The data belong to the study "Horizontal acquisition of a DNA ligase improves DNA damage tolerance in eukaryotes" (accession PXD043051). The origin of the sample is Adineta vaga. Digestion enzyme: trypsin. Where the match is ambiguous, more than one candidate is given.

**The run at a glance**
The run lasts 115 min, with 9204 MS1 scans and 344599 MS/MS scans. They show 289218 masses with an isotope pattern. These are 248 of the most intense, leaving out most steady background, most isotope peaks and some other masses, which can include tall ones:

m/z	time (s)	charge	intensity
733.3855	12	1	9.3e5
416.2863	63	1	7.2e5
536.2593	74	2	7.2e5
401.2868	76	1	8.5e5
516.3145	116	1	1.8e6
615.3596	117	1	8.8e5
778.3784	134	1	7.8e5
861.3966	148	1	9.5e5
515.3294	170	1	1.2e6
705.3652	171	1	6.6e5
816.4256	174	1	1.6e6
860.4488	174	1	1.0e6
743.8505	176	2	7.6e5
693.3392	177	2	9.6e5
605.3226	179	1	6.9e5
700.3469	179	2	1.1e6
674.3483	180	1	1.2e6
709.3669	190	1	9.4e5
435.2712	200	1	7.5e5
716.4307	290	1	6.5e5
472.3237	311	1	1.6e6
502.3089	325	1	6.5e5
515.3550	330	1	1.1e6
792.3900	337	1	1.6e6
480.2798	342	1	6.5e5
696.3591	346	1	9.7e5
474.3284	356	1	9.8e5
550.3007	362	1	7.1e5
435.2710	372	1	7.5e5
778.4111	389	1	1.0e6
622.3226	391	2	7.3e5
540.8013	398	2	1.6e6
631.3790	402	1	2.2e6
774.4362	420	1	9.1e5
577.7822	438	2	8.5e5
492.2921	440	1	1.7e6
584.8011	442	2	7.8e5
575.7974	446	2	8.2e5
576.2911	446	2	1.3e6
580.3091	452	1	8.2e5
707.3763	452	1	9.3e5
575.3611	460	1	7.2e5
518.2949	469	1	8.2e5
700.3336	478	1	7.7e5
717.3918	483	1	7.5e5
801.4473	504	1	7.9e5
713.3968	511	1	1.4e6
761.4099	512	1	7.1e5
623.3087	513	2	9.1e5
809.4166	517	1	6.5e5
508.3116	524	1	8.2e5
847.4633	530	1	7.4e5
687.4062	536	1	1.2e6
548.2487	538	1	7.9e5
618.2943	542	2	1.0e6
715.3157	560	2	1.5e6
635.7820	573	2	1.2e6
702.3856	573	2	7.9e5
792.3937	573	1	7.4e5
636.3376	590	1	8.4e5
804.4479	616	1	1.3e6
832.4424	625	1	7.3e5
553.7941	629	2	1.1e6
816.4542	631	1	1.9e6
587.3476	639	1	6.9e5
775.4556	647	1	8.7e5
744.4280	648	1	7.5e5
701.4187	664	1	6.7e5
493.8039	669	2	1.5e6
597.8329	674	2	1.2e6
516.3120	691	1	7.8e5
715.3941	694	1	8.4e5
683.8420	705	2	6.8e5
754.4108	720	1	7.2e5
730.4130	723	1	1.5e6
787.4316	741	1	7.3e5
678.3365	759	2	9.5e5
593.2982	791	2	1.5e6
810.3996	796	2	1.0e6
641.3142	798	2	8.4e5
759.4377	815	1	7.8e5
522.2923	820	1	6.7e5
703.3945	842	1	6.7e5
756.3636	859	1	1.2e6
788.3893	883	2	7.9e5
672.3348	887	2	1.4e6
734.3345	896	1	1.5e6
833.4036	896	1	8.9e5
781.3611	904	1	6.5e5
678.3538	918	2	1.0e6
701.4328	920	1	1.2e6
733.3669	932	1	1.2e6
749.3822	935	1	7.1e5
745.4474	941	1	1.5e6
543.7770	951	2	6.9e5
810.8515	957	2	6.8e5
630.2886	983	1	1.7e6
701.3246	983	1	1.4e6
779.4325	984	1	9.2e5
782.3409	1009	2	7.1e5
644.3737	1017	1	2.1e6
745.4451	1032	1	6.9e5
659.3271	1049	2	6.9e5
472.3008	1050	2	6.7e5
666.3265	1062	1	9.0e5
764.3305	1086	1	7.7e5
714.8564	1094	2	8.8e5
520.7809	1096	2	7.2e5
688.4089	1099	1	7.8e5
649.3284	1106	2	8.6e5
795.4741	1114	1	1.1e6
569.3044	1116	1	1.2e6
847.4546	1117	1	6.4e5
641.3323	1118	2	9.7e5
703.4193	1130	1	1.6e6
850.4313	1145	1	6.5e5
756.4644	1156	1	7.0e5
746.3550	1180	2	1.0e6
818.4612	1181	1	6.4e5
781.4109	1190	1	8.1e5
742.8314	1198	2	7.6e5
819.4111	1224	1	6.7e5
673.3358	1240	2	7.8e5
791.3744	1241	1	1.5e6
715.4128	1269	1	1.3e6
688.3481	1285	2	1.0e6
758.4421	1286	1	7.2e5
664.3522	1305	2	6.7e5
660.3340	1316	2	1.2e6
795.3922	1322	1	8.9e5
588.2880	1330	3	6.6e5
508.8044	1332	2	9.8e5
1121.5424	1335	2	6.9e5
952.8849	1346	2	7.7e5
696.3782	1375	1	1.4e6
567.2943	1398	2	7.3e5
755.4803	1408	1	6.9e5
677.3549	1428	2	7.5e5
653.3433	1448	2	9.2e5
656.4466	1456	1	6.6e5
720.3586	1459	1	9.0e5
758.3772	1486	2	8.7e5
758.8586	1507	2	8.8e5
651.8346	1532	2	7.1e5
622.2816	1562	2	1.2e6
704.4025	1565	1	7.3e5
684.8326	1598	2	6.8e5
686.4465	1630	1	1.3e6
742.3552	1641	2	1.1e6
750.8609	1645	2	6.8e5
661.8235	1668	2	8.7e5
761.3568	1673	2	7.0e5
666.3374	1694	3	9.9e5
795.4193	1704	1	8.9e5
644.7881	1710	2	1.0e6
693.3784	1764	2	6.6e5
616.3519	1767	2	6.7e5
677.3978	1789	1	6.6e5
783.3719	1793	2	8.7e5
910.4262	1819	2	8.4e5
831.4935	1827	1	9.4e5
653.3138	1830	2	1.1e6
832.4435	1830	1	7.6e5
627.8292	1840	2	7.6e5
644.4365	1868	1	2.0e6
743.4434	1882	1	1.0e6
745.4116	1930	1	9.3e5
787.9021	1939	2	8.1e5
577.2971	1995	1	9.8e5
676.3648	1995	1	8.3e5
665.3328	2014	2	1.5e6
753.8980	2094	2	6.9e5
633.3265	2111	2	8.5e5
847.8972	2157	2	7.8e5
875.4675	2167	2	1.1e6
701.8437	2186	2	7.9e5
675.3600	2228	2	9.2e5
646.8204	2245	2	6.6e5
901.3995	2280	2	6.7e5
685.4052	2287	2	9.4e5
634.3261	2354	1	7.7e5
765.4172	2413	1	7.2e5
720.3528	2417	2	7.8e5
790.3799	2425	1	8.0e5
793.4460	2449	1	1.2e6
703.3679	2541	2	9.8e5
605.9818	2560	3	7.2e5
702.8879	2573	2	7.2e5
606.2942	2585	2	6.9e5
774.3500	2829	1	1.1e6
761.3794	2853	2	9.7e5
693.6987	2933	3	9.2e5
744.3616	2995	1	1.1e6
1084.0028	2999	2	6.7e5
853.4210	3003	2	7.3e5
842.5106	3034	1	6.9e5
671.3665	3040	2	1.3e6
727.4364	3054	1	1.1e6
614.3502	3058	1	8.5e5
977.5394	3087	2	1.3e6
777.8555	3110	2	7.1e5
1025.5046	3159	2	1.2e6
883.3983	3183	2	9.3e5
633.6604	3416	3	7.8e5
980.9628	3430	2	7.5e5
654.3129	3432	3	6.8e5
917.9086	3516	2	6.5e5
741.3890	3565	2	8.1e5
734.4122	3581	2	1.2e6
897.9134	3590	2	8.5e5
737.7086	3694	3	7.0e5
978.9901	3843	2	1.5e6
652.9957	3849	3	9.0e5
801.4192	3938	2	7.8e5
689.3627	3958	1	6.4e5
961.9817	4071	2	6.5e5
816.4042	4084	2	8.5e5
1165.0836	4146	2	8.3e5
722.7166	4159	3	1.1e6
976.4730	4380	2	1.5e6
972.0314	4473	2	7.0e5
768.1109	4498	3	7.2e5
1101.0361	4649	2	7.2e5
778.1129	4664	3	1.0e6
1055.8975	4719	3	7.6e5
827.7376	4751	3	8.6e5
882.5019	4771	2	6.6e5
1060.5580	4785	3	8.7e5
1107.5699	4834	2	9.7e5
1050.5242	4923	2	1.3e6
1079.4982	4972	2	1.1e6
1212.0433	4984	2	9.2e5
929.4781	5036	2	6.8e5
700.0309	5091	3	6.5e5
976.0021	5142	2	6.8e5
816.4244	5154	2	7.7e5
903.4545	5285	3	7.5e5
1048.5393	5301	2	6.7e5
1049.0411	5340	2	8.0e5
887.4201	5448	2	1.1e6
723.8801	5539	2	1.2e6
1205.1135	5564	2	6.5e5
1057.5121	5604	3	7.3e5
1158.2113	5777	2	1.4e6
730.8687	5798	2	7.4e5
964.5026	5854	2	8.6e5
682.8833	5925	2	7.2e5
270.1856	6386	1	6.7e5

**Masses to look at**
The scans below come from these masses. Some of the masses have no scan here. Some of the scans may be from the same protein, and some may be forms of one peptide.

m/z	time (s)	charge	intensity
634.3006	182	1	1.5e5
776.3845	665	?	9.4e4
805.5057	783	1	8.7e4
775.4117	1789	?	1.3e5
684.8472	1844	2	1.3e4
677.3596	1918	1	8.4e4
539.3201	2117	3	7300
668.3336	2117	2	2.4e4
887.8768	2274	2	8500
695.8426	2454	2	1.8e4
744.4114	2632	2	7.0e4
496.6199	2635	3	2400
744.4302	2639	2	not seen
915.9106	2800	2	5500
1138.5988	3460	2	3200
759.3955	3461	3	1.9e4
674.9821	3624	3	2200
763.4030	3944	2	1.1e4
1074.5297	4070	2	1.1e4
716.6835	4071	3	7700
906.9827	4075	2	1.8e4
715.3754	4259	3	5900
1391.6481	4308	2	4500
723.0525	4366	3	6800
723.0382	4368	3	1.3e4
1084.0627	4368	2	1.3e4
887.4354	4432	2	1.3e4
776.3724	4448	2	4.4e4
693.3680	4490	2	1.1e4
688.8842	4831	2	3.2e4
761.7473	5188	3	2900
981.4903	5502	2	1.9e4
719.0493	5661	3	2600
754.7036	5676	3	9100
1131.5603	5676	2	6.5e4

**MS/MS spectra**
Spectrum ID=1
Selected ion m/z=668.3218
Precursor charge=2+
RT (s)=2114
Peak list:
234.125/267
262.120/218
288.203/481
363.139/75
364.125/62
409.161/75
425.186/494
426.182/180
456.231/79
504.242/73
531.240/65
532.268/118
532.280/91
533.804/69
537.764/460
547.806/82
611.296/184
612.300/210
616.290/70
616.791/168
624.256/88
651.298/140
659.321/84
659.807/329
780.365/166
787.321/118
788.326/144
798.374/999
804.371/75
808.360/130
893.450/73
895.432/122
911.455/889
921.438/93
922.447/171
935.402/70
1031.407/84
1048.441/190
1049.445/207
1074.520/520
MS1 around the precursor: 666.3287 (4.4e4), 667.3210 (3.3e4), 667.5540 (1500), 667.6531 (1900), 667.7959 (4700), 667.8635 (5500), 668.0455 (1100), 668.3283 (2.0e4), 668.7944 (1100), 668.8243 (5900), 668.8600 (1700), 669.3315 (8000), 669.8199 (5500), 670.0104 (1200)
Peak annotations: no ion series assigned
Candidate sequences: none found

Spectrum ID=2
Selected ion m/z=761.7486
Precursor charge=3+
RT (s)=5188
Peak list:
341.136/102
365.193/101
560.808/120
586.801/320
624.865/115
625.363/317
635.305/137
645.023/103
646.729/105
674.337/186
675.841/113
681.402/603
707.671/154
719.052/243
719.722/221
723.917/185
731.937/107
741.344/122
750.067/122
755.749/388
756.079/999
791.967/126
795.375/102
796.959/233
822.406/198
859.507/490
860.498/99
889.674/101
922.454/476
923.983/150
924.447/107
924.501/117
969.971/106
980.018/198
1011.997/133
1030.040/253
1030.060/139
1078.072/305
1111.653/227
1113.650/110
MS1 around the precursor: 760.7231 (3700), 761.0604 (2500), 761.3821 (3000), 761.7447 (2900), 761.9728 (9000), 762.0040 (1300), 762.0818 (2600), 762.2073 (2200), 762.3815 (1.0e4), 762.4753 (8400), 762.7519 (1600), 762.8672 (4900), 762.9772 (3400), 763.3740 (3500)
Peak annotations:
- 674.34: y6
- 922.45: y8
- 586.80: y10(2+)
- 980.02: y17(2+)
- 1078.07: y19(2+)
- 719.05: y19(3+)
- 1111.65: b10
- 624.87: b11(2+)
- 681.40: b12(2+)
- 635.31: y11-17(2+)
- 755.75: prec-18(3+)
- 756.08: prec-17(3+)
- 365.19: internal LNH
Candidate sequences:
- KPVLFDLALNHLTFPSLDDK, probable, 85%
Source protein: Signal recognition particle subunit SRP68 (XAT740_LOCUS30902, A0A815GKE7, Adineta ricciae)

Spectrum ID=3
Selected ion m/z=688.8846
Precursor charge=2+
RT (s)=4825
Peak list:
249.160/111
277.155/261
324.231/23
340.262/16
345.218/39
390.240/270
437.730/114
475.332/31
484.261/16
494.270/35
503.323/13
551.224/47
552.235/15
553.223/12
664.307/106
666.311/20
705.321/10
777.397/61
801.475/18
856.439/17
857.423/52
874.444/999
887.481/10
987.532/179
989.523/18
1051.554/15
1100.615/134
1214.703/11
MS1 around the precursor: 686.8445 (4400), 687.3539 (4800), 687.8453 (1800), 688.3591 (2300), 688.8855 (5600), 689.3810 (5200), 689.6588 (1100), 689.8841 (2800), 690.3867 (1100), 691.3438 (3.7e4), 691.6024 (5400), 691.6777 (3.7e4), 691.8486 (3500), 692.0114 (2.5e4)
Peak annotations:
- 551.22: y4
- 664.31: y5
- 777.40: y6
- 874.44: y7
- 437.73: y7(2+)
- 987.53: y8
- 494.27: y8(2+)
- 1100.62: y9
- 277.16: b2
- 390.24: b3
- 503.32: b4
- 856.44: y7-18
- 857.42: y7-17
- 249.16: a2
- 475.33: a4
- 324.23: internal LLP
- 340.26: internal LLL
- 484.26: internal PLIC(+57.02)
Candidate sequences:
- YLLLPLIC(+57.02)SER, confident, 99%
Source protein: Signal recognition particle subunit SRP68 (XAT740_LOCUS30902, A0A815GKE7, Adineta ricciae)

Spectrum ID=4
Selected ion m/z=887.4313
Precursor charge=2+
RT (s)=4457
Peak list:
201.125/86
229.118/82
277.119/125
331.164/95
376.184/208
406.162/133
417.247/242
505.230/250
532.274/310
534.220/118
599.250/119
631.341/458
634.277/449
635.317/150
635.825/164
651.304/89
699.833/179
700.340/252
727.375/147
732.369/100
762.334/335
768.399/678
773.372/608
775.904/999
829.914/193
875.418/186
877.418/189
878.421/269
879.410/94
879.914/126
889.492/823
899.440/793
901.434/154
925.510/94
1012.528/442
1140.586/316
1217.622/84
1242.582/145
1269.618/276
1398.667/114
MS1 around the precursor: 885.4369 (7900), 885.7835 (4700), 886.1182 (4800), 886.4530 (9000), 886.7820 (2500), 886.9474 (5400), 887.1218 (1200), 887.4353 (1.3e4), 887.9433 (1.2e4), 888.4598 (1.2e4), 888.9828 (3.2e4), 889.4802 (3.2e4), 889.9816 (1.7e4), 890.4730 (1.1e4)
Peak annotations:
- 417.25: y3
- 532.27: y4
- 631.34: y5
- 768.40: y6
- 899.44: y7
- 1012.53: y8
- 1140.59: y9
- 1269.62: y10
- 635.32: y10(2+)
- 1398.67: y11
- 699.83: y11(2+)
- 773.37: y12(2+)
- 829.91: y13(2+)
- 229.12: b2
- 376.18: b3
- 505.23: b4
- 634.28: b5
- 762.33: b6
- 875.42: b7
- 1242.58: b10
- 201.13: a2
- 878.42: prec-18(2+)
- 277.12: internal FE
- 406.16: internal FEE
- 534.22: internal FEEQ
- 635.83: y10(2+)+i
- 700.34: y11(2+)+i
Candidate sequences:
- DLFEEQLMHVDIER, confident, 99%
Source protein: Inosine/uridine-preferring nucleoside hydrolase domain-containing protein (BJG266_LOCUS28742, A0A815B0V7, Adineta steineri)

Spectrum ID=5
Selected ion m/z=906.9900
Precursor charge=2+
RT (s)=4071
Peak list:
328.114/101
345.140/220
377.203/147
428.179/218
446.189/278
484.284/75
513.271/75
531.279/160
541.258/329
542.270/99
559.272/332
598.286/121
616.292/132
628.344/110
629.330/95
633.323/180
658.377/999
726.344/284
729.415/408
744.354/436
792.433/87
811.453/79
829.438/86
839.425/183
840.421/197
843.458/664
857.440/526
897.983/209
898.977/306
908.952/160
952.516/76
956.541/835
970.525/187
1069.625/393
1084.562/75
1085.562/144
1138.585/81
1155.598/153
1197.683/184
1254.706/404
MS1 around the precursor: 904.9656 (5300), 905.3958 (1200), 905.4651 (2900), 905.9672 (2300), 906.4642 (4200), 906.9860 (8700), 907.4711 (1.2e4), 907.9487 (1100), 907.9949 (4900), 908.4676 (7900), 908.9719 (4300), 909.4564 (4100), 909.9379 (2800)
Peak annotations: no ion series assigned
Candidate sequences: unassigned

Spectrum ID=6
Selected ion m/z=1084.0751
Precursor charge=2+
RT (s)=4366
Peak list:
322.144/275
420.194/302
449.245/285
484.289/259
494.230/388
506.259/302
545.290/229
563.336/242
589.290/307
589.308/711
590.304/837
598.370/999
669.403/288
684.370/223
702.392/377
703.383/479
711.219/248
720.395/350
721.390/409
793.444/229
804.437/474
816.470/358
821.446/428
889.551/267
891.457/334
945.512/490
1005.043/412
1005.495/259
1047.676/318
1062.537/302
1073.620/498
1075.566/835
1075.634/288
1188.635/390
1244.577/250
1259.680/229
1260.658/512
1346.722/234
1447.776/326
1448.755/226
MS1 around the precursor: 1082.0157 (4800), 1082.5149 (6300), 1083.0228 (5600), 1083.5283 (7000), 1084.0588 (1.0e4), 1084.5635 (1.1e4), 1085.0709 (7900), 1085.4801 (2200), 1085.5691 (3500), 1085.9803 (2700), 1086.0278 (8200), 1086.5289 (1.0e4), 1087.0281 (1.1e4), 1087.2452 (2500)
Peak annotations: no ion series assigned
Candidate sequences: no confident match

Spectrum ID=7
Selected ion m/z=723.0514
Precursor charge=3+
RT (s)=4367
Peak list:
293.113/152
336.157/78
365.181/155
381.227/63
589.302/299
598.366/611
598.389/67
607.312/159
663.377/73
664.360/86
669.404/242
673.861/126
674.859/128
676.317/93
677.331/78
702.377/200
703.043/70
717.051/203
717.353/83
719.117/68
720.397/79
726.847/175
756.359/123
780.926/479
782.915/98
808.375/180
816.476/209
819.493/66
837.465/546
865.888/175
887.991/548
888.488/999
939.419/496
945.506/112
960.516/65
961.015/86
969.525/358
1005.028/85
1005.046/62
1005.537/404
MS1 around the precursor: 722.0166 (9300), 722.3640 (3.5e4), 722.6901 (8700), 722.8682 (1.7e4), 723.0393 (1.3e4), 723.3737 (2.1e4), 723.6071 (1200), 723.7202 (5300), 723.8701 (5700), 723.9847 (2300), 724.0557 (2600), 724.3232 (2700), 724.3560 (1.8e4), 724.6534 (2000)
Peak annotations: no ion series assigned
Candidate sequences: no peptide assigned

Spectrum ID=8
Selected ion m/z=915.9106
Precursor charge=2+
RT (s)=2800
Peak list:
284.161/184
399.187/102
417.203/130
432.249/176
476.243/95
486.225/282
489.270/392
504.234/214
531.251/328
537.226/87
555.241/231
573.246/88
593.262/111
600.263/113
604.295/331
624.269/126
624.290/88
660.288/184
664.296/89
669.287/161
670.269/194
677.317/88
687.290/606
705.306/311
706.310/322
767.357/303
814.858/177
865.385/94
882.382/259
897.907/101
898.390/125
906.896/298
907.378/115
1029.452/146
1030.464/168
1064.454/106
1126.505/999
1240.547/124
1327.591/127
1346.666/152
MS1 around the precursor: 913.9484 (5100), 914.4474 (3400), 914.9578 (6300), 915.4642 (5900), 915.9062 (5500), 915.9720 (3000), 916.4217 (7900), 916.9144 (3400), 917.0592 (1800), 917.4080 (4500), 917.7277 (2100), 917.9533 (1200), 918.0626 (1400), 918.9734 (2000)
Peak annotations: no ion series assigned
Candidate sequences: unknown

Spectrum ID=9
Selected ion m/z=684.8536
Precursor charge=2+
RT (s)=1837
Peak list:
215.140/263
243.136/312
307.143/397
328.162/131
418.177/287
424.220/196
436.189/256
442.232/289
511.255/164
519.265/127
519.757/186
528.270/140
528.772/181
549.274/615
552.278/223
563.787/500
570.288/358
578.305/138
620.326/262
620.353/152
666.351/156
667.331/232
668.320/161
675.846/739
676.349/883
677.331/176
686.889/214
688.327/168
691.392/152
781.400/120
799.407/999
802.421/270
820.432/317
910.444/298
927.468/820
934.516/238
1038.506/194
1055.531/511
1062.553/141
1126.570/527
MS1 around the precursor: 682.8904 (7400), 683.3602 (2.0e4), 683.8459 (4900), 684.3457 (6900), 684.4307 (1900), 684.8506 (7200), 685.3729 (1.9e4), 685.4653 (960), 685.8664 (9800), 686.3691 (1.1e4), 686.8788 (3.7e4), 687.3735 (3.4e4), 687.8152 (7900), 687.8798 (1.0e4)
Peak annotations:
- 307.14: y2
- 436.19: y3
- 549.27: y4
- 799.41: y6
- 927.47: y7
- 1055.53: y8
- 528.27: y8(2+)
- 1126.57: y9
- 563.79: y9(2+)
- 620.33: y10(2+)
- 243.14: b2
- 442.23: b4
- 570.29: b5
- 820.43: b7
- 1062.55: b9
- 418.18: y3-18
- 668.32: y5-18
- 781.40: y6-18
- 910.44: y7-17
- 1038.51: y8-17
- 519.27: y8-18(2+)
- 519.76: y8-17(2+)
- 424.22: b4-18
- 552.28: b5-18
- 666.35: b6-17
- 802.42: b7-18
- 215.14: a2
- 675.85: prec-18(2+)
- 676.35: prec-17(2+)
- 328.16: internal AQQ
- 528.77: y8(2+)+i
Candidate sequences:
- ELAQQIHLEC(+57.02)K, confident, 99%
Source protein: RNA helicase (XAT740_LOCUS44919, A0A815YV78, Adineta ricciae)

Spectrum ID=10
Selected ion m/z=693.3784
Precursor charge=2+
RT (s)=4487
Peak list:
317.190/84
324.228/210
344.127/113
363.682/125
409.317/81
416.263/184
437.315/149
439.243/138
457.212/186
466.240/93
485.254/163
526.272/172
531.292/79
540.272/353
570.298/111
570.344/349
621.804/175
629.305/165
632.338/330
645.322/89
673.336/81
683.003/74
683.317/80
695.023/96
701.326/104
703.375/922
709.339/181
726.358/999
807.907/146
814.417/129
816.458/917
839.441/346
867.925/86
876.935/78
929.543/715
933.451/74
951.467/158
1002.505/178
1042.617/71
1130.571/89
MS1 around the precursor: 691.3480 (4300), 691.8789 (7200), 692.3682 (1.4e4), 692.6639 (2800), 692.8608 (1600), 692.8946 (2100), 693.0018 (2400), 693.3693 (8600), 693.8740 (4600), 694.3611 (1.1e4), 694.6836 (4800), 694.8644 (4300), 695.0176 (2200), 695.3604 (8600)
Peak annotations:
- 317.19: y3
- 416.26: y4
- 531.29: y5
- 632.34: y6
- 703.38: y7
- 816.46: y8
- 929.54: y9
- 1042.62: y10
- 570.34: y11(2+)
- 344.13: b3
- 457.21: b4
- 570.30: b5
- 324.23: internal PIL
- 437.32: internal PILI
Candidate sequences:
- DMPILIATDVAAR, confident, 99%
Source protein: RNA helicase (XAT740_LOCUS44919, A0A815YV78, Adineta ricciae)

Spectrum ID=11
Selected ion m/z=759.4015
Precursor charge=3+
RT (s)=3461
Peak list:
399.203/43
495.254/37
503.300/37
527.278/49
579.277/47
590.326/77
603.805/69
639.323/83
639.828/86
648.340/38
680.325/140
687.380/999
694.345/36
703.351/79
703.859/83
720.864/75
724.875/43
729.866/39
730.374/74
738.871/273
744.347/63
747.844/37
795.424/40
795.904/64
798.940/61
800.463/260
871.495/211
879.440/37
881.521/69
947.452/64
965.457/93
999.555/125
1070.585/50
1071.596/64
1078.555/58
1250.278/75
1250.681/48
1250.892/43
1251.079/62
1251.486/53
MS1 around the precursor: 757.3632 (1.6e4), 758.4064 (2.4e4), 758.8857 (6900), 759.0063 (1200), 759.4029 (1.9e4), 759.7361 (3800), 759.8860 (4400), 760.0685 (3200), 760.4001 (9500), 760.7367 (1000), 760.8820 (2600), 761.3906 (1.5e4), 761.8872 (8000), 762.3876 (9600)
Peak annotations:
- 503.30: y5
- 590.33: y6
- 687.38: y7
- 800.46: y8
- 871.50: y9
- 999.56: y10
- 1070.59: y11
- 798.94: y16(2+)
- 579.28: b5
- 680.33: b6
- 965.46: b9
- 603.81: b11(2+)
- 639.32: b12(2+)
- 703.35: b13(2+)
- 738.87: b14(2+)
- 947.45: b9-18
- 694.35: b13-18(2+)
- 729.87: b14-18(2+)
- 639.83: b12(2+)+i
- 703.86: b13(2+)+i
- 1071.60: y11+i
Candidate sequences:
- KSEFSTPTSIQAQAIPSALSGR, confident, 99%
Source protein: RNA helicase (XAT740_LOCUS44919, A0A815YV78, Adineta ricciae)

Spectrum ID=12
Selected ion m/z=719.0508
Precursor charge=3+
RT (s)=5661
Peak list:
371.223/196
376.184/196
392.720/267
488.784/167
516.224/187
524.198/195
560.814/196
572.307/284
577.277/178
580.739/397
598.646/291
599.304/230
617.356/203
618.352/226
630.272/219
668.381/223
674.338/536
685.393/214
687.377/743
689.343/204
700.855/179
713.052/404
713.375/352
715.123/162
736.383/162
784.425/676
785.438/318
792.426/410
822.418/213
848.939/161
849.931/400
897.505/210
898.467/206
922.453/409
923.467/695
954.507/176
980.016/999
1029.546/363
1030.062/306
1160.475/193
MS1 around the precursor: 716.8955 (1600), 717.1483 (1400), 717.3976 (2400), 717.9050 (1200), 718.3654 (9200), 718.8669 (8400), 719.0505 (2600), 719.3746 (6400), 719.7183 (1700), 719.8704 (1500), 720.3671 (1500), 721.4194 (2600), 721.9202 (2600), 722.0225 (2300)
Against scan 2, this peptide measures about 128.09 Da lighter. Shared peaks include scan 2's y6, y8 and y17(2+). Shifted by that mass, divided by the ion's charge: scan 2's b11(2+) to 560.81 (b10(2+) here), b12(2+) to 617.36 (b11(2+) here).
Peak annotations:
- 577.28: y5
- 674.34: y6
- 922.45: y8
- 792.43: y14(2+)
- 849.93: y15(2+)
- 923.47: y16(2+)
- 980.02: y17(2+)
- 1029.55: y18(2+)
- 572.31: b5
- 685.39: b6
- 560.81: b10(2+)
- 617.36: b11(2+)
- 713.05: prec-18(3+)
- 713.38: prec-17(3+)
Candidate sequences:
- PVLFDLALNHLTFPSLDDK, confident, 99%
Source protein: Signal recognition particle subunit SRP68 (XAT740_LOCUS30902, A0A815GKE7, Adineta ricciae)

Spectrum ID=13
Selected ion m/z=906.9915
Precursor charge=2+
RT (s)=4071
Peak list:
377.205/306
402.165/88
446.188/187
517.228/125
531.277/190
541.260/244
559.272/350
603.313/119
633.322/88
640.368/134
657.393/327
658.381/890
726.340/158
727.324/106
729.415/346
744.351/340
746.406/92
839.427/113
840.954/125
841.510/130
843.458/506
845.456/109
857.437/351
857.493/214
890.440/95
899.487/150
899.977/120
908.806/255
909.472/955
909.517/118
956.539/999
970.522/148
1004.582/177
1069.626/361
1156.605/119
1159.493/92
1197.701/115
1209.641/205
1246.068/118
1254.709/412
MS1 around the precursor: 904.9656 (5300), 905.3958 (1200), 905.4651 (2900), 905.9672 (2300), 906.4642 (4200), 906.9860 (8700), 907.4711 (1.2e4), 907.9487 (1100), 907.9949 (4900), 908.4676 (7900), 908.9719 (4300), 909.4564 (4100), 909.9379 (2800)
Peak annotations: no ion series assigned
Candidate sequences: no confident match

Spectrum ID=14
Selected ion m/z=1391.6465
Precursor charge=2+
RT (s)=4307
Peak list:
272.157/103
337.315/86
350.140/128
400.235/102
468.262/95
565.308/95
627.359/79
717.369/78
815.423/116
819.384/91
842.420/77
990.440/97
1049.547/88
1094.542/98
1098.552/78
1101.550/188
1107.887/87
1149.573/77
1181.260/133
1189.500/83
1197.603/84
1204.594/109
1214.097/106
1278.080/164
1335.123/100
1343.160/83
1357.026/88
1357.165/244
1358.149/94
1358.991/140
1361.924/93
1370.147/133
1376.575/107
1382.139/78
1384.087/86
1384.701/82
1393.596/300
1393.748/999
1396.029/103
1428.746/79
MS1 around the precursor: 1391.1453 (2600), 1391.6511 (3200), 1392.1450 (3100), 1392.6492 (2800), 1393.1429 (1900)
Peak annotations: no ion series assigned
Candidate sequences: no peptide assigned

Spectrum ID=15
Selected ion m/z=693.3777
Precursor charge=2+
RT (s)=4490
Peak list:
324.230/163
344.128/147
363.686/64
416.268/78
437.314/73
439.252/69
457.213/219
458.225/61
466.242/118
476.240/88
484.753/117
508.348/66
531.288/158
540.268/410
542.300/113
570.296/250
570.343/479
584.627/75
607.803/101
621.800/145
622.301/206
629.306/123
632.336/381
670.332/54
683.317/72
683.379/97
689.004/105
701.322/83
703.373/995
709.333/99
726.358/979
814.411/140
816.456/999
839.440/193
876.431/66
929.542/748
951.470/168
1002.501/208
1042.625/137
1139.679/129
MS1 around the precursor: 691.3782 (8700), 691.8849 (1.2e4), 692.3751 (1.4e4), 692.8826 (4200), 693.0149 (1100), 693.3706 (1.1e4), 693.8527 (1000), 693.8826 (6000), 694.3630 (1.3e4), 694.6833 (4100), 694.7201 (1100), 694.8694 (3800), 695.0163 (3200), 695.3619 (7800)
The same precursor as scan 10 and at about the same time. The peaks in common include scan 10's b5, y5, y6, y7, y8, y9, y10 and y11(2+).
Peak annotations:
- 531.29: y5
- 632.34: y6
- 703.37: y7
- 816.46: y8
- 929.54: y9
- 1042.63: y10
- 1139.68: y11
- 570.34: y11(2+)
- 344.13: b3
- 457.21: b4
- 570.30: b5
- 683.38: b6
- 542.30: a5
- 324.23: internal PIL
- 437.31: internal PILI
- 508.35: internal PILIA
Candidate sequences:
- DMPILIATDVAAR, confident, 99%
Source protein: RNA helicase (XAT740_LOCUS44919, A0A815YV78, Adineta ricciae)

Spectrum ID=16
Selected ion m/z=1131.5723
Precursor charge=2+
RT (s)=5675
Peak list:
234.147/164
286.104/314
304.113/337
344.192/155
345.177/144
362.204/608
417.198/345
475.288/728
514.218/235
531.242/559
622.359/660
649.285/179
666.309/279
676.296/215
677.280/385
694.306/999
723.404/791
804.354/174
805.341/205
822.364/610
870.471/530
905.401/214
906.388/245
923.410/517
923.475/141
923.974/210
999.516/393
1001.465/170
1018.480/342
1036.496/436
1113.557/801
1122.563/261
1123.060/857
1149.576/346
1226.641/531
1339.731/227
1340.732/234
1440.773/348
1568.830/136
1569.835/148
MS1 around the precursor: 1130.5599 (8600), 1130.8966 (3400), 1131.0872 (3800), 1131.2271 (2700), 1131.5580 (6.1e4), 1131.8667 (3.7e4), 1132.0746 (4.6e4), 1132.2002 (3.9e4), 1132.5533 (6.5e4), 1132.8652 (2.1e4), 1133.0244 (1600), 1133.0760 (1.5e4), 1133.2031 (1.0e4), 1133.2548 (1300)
Peak annotations:
- 234.15: y2
- 362.20: y3
- 475.29: y4
- 622.36: y5
- 723.40: y6
- 870.47: y7
- 999.52: y8
- 1113.56: y9
- 1226.64: y10
- 1339.73: y11
- 1440.77: y12
- 1568.83: y13
- 923.48: y15(2+)
- 304.11: b3
- 417.20: b4
- 531.24: b5
- 694.31: b6
- 822.36: b7
- 923.41: b8
- 1036.50: b9
- 1149.58: b10
- 344.19: y3-18
- 345.18: y3-17
- 286.10: b3-18
- 514.22: b5-17
- 676.30: b6-18
- 677.28: b6-17
- 804.35: b7-18
- 805.34: b7-17
- 905.40: b8-18
- 906.39: b8-17
- 1018.48: b9-18
- 666.31: a6
- 1122.56: prec-18(2+)
- 1123.06: prec-17(2+)
- 923.97: y15(2+)+i
- 1340.73: y11+i
- 1569.84: y13+i
Candidate sequences:
- SSEINYQTLLNEFTFIQSK, confident, 99%
Source protein: Signal recognition particle subunit SRP68 (XAT740_LOCUS30902, A0A815GKE7, Adineta ricciae)

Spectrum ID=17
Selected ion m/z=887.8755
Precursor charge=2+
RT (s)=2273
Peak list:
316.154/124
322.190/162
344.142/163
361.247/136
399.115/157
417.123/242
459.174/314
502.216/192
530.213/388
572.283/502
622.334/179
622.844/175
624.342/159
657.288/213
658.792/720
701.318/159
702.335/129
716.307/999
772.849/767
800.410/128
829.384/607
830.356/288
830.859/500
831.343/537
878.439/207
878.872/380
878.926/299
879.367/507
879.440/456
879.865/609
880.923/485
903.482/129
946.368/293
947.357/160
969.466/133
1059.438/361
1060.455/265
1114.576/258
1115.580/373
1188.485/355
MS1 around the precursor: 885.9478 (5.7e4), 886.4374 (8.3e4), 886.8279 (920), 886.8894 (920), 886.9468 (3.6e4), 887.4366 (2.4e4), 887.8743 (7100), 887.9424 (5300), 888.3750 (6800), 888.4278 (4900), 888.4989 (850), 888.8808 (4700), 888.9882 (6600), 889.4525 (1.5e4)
Peak annotations:
- 322.19: y2
- 572.28: y4
- 701.32: y5
- 829.38: y6
- 1059.44: y8
- 530.21: y8(2+)
- 1188.49: y9
- 658.79: y10(2+)
- 772.85: y12(2+)
- 830.36: y13(2+)
- 344.14: b3
- 459.17: b4
- 716.31: b6
- 831.34: b7
- 946.37: b8
- 316.15: a3
- 878.87: prec-18(2+)
- 879.37: prec-17(2+)
- 830.86: y13(2+)+i
- 879.87: prec-17(2+)+i
Candidate sequences:
- DDIDKEDDQESYFR, confident, 99%
Source protein: RNA helicase (XAT740_LOCUS44919, A0A815YV78, Adineta ricciae)

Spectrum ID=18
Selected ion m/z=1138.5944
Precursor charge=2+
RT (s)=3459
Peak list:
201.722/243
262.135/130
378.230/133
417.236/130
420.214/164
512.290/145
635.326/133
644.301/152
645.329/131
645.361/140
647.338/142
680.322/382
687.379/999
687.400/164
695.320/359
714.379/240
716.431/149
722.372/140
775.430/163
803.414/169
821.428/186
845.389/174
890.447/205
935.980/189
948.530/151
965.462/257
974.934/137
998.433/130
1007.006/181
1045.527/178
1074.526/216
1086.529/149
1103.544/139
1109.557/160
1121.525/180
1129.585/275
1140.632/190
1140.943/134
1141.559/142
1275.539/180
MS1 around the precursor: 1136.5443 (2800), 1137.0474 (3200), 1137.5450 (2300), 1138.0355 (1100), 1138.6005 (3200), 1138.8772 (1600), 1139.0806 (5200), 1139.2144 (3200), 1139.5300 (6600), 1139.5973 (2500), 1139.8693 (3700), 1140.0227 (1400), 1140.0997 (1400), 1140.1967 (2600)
The same neutral mass as scan 11, at another charge and at about the same time. The peaks in common include scan 11's b6, b9 and y7.
Peak annotations:
- 687.38: y7
- 680.32: b6
- 965.46: b9
- 1129.59: prec-18(2+)
Candidate sequences:
- KSEFSTPTSIQAQAIPSALSGR, possible, 60%
- QYYRRLYSFQLLPMNQR, unlikely, 5%
The evidence is split between these peptides.
Source protein: RNA helicase (XAT740_LOCUS44919, A0A815YV78, Adineta ricciae), if the peptide is right

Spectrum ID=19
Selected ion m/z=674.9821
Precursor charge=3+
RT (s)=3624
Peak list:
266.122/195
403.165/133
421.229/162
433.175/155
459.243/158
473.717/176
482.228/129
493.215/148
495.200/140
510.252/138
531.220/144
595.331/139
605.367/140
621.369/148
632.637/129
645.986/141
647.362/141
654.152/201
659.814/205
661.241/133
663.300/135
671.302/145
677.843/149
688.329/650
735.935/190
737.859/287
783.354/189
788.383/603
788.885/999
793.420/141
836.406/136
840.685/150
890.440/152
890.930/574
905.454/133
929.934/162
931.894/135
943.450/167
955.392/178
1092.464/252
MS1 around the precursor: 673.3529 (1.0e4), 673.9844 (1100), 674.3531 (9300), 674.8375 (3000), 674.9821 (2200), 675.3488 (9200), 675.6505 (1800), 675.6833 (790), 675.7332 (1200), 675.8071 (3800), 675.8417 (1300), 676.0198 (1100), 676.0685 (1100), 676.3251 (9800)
Peak annotations:
- 783.35: y6
- 955.39: y8
- 1092.46: y9
- 659.81: y11(2+)
- 688.33: y12(2+)
- 737.86: y13(2+)
- 788.38: y14(2+)
- 890.44: y16(2+)
- 531.22: b5-18
- 788.89: y14(2+)+i
Candidate sequences:
- ENGFTVGLIHGDMAQYDR, probable, 90%
Source protein: RNA helicase (XAT740_LOCUS44919, A0A815YV78, Adineta ricciae)

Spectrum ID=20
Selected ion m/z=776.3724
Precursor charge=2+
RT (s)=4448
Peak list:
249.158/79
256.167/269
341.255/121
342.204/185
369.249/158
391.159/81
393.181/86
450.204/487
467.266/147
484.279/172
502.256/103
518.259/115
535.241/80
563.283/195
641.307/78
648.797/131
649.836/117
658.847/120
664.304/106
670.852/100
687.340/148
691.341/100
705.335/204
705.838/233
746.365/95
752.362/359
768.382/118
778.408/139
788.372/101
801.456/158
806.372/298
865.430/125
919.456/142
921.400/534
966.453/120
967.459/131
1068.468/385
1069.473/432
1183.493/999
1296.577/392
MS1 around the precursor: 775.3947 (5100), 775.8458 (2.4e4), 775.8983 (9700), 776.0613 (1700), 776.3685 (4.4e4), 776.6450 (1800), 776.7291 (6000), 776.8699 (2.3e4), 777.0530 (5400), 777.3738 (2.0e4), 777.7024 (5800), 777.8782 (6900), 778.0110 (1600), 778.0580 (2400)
Peak annotations:
- 393.18: y3
- 450.20: y4
- 563.28: y5
- 691.34: y6
- 806.37: y7
- 921.40: y8
- 1068.47: y9
- 1183.49: y10
- 1296.58: y11
- 648.80: y11(2+)
- 705.34: y12(2+)
- 256.17: b3
- 369.25: b4
- 484.28: b5
- 746.37: b7
- 788.37: y7-18
- 341.26: a4
- 342.20: internal LLD
- 705.84: y12(2+)+i
- 1069.47: y9+i
Candidate sequences:
- AALLDFDDQIGDMK, confident, 99%
Source protein: TRAF3-interacting protein 1 (OKA104_LOCUS210, A0A813VHN7, Adineta steineri)

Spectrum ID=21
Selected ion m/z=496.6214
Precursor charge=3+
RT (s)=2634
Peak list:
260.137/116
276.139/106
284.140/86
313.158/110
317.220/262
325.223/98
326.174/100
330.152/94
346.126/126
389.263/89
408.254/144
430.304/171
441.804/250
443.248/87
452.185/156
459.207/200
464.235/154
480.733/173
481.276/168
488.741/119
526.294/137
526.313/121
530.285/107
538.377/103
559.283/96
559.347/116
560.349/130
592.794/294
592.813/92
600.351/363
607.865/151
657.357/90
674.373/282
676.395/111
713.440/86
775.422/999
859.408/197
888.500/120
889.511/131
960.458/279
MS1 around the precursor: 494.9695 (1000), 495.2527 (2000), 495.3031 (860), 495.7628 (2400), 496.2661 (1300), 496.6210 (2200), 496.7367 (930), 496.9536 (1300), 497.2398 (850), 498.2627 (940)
Peak annotations:
- 317.22: y3
- 430.30: y4
- 559.35: y5
- 674.37: y6
- 775.42: y7
- 888.50: y8
- 276.14: b2
- 600.35: b5
- 713.44: b6
- 657.36: y6-17
- 325.22: internal KPV
- 346.13: internal TDE
- 459.21: internal ITDE
- 889.51: y8+i
Candidate sequences:
- FQKPVITDELVAK, confident, 99%
Source protein: Signal recognition particle subunit SRP68 (XAT740_LOCUS30902, A0A815GKE7, Adineta ricciae)

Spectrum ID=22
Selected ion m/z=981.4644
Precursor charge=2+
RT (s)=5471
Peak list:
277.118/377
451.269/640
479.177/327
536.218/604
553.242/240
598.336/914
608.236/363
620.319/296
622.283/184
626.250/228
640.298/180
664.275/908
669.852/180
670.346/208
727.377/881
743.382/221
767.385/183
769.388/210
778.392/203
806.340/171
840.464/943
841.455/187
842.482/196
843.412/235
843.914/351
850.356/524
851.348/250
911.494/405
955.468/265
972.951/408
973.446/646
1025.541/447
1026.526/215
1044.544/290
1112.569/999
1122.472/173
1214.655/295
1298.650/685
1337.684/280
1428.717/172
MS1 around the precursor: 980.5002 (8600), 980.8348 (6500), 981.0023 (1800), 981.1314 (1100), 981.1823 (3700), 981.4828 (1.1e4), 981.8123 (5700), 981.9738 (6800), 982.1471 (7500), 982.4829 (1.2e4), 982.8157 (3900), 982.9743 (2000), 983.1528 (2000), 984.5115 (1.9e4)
Peak annotations:
- 1112.57: y9
- 1298.65: y10
- 843.41: y13(2+)
- 277.12: b2
- 536.22: b4
- 664.28: b5
- 850.36: b6
- 972.95: prec-17(2+)
- 843.91: y13(2+)+i
- 973.45: prec-17(2+)+i
Candidate sequences:
- FEMQQWTNALEFYVR, probable, 90%
Source protein: a variant or close relative of Signal recognition particle subunit SRP68 (XAT740_LOCUS30902, A0A815GKE7, Adineta ricciae)

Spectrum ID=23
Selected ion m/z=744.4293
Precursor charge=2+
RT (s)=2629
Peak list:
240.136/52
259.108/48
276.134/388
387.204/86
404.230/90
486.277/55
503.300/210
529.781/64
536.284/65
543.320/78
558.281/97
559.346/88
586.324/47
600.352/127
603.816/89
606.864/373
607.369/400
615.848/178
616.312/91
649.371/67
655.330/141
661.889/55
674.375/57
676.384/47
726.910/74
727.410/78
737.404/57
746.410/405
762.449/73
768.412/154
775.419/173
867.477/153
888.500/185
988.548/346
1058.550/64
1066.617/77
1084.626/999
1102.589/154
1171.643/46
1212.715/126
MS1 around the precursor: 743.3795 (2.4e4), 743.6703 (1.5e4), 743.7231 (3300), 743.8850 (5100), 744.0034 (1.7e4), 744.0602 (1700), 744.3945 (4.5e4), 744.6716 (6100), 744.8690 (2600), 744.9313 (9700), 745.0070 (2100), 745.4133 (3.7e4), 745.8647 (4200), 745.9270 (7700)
The same neutral mass as scan 21, at another charge and at about the same time. Shared peaks include that scan's b2, b5, y5, y6, y7 and y8.
Peak annotations:
- 559.35: y5
- 674.38: y6
- 775.42: y7
- 888.50: y8
- 1084.63: y10
- 1212.72: y11
- 606.86: y11(2+)
- 276.13: b2
- 404.23: b3
- 600.35: b5
- 1058.55: b9
- 529.78: b9(2+)
- 1171.64: b10
- 586.32: b10(2+)
- 1066.62: y10-18
- 661.89: y12-18(2+)
- 259.11: b2-17
- 387.20: b3-17
- 655.33: internal PVITDE
- 607.37: y11(2+)+i
Candidate sequences:
- FQKPVITDELVAK, confident, 99%
Source protein: Signal recognition particle subunit SRP68 (XAT740_LOCUS30902, A0A815GKE7, Adineta ricciae)

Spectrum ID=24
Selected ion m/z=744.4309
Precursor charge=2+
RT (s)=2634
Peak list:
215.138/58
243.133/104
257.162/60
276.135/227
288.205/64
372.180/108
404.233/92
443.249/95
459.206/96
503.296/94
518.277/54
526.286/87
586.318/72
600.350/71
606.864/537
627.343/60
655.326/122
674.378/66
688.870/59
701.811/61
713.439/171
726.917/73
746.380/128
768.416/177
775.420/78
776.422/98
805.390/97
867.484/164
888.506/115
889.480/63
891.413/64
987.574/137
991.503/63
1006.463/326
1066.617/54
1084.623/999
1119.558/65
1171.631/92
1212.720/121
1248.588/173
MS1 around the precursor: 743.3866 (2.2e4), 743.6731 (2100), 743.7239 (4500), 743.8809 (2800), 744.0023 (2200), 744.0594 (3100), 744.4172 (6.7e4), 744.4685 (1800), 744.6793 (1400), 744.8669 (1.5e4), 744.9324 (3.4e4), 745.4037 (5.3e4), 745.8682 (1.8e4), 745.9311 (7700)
Same precursor as scan 23 and at about the same time. Shared peaks include that scan's b10, b10(2+), y6, y7, y8, y10, y11 and y11(2+).
Peak annotations:
- 674.38: y6
- 775.42: y7
- 888.51: y8
- 987.57: y9
- 1084.62: y10
- 1212.72: y11
- 606.86: y11(2+)
- 276.14: b2
- 404.23: b3
- 600.35: b5
- 713.44: b6
- 1171.63: b10
- 586.32: b10(2+)
- 1066.62: y10-18
- 627.34: b11-17(2+)
- 215.14: internal IT
- 243.13: internal EL
- 257.16: internal QK
- 459.21: internal ITDE
- 526.29: internal PVITD
- 655.33: internal PVITDE
Candidate sequences:
- FQKPVITDELVAK, confident, 99%
Source protein: Signal recognition particle subunit SRP68 (XAT740_LOCUS30902, A0A815GKE7, Adineta ricciae)

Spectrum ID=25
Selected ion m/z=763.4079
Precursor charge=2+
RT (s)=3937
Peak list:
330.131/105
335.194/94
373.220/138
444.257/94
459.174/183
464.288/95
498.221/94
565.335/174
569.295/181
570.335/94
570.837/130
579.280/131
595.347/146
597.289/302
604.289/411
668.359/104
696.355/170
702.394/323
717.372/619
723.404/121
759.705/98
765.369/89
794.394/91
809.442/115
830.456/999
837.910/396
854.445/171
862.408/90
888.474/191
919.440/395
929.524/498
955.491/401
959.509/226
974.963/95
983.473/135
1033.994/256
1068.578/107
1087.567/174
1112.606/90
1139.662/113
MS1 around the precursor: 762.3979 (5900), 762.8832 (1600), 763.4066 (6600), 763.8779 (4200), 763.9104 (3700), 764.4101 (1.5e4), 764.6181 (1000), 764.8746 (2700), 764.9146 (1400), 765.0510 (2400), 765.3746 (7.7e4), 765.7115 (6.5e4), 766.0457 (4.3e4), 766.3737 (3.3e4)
Peak annotations:
- 373.22: y3
- 444.26: y4
- 604.29: y5
- 717.37: y6
- 830.46: y7
- 929.52: y8
- 1139.66: y10
- 570.34: y10(2+)
- 330.13: b3
- 597.29: b6
- 696.36: b7
- 809.44: b8
- 579.28: b6-18
- 569.30: a6
- 668.36: a7
- 570.84: y10(2+)+i
Candidate sequences:
- VDDGPIVLIC(+57.02)APTR, confident, 99%
Source protein: RNA helicase (XAT740_LOCUS44919, A0A815YV78, Adineta ricciae)

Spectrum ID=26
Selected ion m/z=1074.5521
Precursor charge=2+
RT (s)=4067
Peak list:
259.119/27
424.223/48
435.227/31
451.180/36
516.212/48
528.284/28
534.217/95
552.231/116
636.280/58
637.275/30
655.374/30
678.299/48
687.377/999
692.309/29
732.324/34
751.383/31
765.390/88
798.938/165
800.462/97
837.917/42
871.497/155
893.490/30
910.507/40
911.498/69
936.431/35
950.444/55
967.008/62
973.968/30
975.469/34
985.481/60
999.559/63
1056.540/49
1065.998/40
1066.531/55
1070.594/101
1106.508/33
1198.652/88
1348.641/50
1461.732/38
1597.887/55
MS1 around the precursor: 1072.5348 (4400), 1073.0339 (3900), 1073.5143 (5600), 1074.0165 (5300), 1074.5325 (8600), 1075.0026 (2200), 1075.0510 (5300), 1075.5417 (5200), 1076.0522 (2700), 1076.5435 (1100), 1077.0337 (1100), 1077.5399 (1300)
Against scan 11, the neutral mass is about 128.09 Da lighter. Shared peaks include that scan's y7, y8, y9, y10, y11 and y16(2+). Shifted by that mass: scan 11's b5 to 451.18 (b4 here), b6 to 552.23 (b5 here).
Peak annotations:
- 687.38: y7
- 800.46: y8
- 871.50: y9
- 999.56: y10
- 1070.59: y11
- 1198.65: y12
- 798.94: y16(2+)
- 451.18: b4
- 552.23: b5
- 950.44: b9
- 1348.64: b13
- 1461.73: b14
- 534.22: b5-18
- 732.32: b7-18
Candidate sequences:
- SEFSTPTSIQAQAIPSALSGR, probable, 90%
Source protein: RNA helicase (XAT740_LOCUS44919, A0A815YV78, Adineta ricciae)

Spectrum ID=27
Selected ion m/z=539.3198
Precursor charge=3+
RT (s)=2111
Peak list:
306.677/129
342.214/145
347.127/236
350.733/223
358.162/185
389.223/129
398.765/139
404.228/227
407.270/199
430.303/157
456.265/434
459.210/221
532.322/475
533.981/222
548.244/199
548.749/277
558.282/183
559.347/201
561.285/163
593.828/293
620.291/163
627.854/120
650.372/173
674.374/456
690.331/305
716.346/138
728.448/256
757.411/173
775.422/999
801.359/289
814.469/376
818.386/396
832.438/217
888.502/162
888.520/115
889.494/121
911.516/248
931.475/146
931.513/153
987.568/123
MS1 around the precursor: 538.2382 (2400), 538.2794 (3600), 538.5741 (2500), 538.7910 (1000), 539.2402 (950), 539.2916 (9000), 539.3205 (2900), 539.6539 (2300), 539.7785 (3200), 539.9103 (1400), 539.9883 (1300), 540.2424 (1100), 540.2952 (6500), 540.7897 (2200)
Compared with scan 24, the neutral mass is about 128.09 Da heavier. Recurring here: that scan's y6, y7, y8 and y9. Shifted by that mass, divided by the ion's charge: scan 24's b2 to 404.23 (b3 here), b3 to 532.32 (b4 here), b5 to 728.45 (b6 here), b10(2+) to 650.37 (b11(2+) here).
Peak annotations:
- 430.30: y4
- 559.35: y5
- 674.37: y6
- 775.42: y7
- 888.50: y8
- 987.57: y9
- 404.23: b3
- 532.32: b4
- 728.45: b6
- 593.83: b10(2+)
- 650.37: b11(2+)
- 757.41: y7-18
- 306.68: b5-17(2+)
- 358.16: internal DEL
- 459.21: internal ITDE
Candidate sequences:
- KFQKPVITDELVAK, confident, 99%
Source protein: Signal recognition particle subunit SRP68 (XAT740_LOCUS30902, A0A815GKE7, Adineta ricciae)

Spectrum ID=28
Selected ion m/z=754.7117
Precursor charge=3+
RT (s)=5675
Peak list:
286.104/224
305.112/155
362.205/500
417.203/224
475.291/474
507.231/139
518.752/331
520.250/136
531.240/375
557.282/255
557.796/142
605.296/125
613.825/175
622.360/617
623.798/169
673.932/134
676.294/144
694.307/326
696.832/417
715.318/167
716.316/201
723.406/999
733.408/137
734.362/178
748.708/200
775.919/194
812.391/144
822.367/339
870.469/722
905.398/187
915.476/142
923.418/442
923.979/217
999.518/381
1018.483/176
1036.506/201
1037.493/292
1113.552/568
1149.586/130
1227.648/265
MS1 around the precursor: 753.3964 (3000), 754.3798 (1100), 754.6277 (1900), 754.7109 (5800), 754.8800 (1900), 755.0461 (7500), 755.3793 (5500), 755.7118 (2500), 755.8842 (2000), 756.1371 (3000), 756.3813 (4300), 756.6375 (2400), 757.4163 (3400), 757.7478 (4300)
Same neutral mass as scan 16, at another charge and at about the same time. Shared peaks include that scan's b10, y3, y4, y5, y6, y7, y8 and y9.
Peak annotations:
- 362.21: y3
- 475.29: y4
- 622.36: y5
- 723.41: y6
- 870.47: y7
- 999.52: y8
- 1113.55: y9
- 557.28: y9(2+)
- 613.83: y10(2+)
- 417.20: b4
- 531.24: b5
- 694.31: b6
- 822.37: b7
- 923.42: b8
- 1036.51: b9
- 1149.59: b10
- 775.92: y13-18(2+)
- 286.10: b3-18
- 676.29: b6-18
- 905.40: b8-18
- 1018.48: b9-18
- 748.71: prec-18(3+)
Candidate sequences:
- SSEINYQTLLNEFTFIQSK, confident, 99%
Source protein: Signal recognition particle subunit SRP68 (XAT740_LOCUS30902, A0A815GKE7, Adineta ricciae)

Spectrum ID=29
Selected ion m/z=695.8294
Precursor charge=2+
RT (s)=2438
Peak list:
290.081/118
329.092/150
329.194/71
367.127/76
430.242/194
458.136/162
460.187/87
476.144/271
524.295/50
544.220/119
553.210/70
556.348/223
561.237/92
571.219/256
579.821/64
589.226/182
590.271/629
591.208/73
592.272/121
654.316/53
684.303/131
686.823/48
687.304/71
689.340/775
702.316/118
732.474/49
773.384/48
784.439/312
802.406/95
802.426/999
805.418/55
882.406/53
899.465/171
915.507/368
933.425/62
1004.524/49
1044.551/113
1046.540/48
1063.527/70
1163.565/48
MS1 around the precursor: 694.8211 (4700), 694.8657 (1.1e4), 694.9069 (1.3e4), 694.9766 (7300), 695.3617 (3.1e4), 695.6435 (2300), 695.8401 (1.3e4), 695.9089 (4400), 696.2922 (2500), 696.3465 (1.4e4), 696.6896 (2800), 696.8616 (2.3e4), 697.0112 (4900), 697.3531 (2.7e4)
Peak annotations:
- 329.19: y3
- 430.24: y4
- 590.27: y5
- 689.34: y6
- 802.43: y7
- 915.51: y8
- 1044.55: y9
- 476.14: b4
- 589.23: b5
- 702.32: b6
- 329.09: b3-18
- 458.14: b4-18
- 571.22: b5-18
- 684.30: b6-18
- 561.24: a5
- 686.82: prec-18(2+)
- 290.08: internal C(+57.02)E
- 460.19: internal GC(+57.02)EI
Candidate sequences:
- EGC(+57.02)EILVC(+57.02)TPGR, confident, 99%
Source protein: RNA helicase (XAT740_LOCUS44919, A0A815YV78, Adineta ricciae)

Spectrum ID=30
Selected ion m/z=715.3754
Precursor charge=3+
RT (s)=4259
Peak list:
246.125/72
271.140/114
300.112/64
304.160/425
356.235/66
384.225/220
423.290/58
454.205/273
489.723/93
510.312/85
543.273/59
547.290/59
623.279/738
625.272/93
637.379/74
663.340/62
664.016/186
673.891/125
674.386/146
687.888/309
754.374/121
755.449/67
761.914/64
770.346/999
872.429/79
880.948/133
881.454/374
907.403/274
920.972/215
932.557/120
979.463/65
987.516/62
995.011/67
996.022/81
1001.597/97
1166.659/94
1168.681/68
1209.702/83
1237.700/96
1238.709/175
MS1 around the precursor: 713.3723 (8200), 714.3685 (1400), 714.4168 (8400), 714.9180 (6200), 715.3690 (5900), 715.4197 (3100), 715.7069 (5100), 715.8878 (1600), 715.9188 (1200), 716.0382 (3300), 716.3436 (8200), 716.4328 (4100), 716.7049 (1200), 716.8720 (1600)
Peak annotations:
- 304.16: y2
- 623.28: y5
- 770.35: y6
- 907.40: y7
- 454.21: y7(2+)
- 489.72: y8(2+)
- 754.37: y13(2+)
- 880.95: y15(2+)
- 663.34: y17(3+)
- 271.14: b3
- 384.23: b4
- 637.38: b6
- 932.56: b9
- 510.31: b10(2+)
- 1166.66: b11
- 1237.70: b12
- 687.89: b13(2+)
- 920.97: b17(2+)
- 872.43: y15-17(2+)
- 1001.60: b10-18
- 1209.70: a12
Candidate sequences:
- GVNIPRPVVSFAHFGFDER, confident, 99%
Source protein: RNA helicase (XAT740_LOCUS44919, A0A815YV78, Adineta ricciae)

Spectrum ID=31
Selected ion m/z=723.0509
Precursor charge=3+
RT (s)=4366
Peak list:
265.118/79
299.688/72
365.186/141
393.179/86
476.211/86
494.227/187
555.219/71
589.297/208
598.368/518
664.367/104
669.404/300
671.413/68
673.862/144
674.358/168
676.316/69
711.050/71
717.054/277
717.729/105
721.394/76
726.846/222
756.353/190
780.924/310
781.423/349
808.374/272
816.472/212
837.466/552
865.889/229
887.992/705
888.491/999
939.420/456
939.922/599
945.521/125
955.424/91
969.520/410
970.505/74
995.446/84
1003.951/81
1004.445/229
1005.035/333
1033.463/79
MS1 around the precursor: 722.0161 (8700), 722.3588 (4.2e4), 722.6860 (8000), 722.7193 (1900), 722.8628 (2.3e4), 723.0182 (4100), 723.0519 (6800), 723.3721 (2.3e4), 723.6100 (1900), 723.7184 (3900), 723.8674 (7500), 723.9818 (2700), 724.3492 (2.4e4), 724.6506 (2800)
Peak annotations: no ion series assigned
Candidate sequences: unknown

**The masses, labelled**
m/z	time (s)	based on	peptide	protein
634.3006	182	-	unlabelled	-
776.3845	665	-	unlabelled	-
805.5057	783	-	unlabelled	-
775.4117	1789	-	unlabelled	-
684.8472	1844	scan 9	ELAQQIHLEC(+57.02)K	RNA helicase (A0A815YV78)
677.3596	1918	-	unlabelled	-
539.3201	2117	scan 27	KFQKPVITDELVAK	Signal recognition particle subunit SRP68 (A0A815GKE7)
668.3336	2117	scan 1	unlabelled	-
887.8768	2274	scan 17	DDIDKEDDQESYFR	RNA helicase (A0A815YV78)
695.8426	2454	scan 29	EGC(+57.02)EILVC(+57.02)TPGR	RNA helicase (A0A815YV78)
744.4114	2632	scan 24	FQKPVITDELVAK	Signal recognition particle subunit SRP68 (A0A815GKE7)
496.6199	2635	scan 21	FQKPVITDELVAK	Signal recognition particle subunit SRP68 (A0A815GKE7)
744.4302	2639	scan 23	FQKPVITDELVAK	Signal recognition particle subunit SRP68 (A0A815GKE7)
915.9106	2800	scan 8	unlabelled	-
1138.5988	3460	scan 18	KSEFSTPTSIQAQAIPSALSGR (uncertain)	RNA helicase (A0A815YV78), if the peptide is right
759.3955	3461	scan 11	KSEFSTPTSIQAQAIPSALSGR	RNA helicase (A0A815YV78)
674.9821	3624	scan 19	ENGFTVGLIHGDMAQYDR	RNA helicase (A0A815YV78)
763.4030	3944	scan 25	VDDGPIVLIC(+57.02)APTR	RNA helicase (A0A815YV78)
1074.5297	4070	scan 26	SEFSTPTSIQAQAIPSALSGR	RNA helicase (A0A815YV78)
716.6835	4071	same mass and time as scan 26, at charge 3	SEFSTPTSIQAQAIPSALSGR	RNA helicase (A0A815YV78)
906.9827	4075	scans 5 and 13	unlabelled	-
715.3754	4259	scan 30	GVNIPRPVVSFAHFGFDER	RNA helicase (A0A815YV78)
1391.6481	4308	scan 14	unlabelled	-
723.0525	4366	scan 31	unlabelled	-
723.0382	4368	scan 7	unlabelled	-
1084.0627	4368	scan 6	unlabelled	-
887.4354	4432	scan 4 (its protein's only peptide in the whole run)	DLFEEQLMHVDIER	Inosine/uridine-preferring nucleoside hydrolase domain-containing protein (A0A815B0V7) (rests on one peptide)
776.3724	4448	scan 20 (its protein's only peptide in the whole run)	AALLDFDDQIGDMK	TRAF3-interacting protein 1 (A0A813VHN7) (rests on one peptide)
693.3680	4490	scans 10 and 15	DMPILIATDVAAR	RNA helicase (A0A815YV78)
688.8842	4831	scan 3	YLLLPLIC(+57.02)SER	Signal recognition particle subunit SRP68 (A0A815GKE7)
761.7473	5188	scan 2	KPVLFDLALNHLTFPSLDDK	Signal recognition particle subunit SRP68 (A0A815GKE7)
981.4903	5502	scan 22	FEMQQWTNALEFYVR	a variant or close relative of Signal recognition particle subunit SRP68 (A0A815GKE7)
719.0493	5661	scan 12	PVLFDLALNHLTFPSLDDK	Signal recognition particle subunit SRP68 (A0A815GKE7)
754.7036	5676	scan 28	SSEINYQTLLNEFTFIQSK	Signal recognition particle subunit SRP68 (A0A815GKE7)
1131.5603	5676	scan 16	SSEINYQTLLNEFTFIQSK	Signal recognition particle subunit SRP68 (A0A815GKE7)

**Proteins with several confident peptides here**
- Scans 2, 3, 12, 16, 21, 22, 23, 24, 27 and 28: 7 peptides of Signal recognition particle subunit SRP68 (XAT740_LOCUS30902, A0A815GKE7, Adineta ricciae) or of its close relatives.
- Scans 9, 10, 11, 15, 17, 19, 25, 26, 29 and 30: 9 peptides of RNA helicase (XAT740_LOCUS44919, A0A815YV78, Adineta ricciae). These scans cover residues 129-142, 229-247, 254-275, 307-331, 359-370, 504-521 and 532-544 of its 776 residues. Scan 18 may belong here too.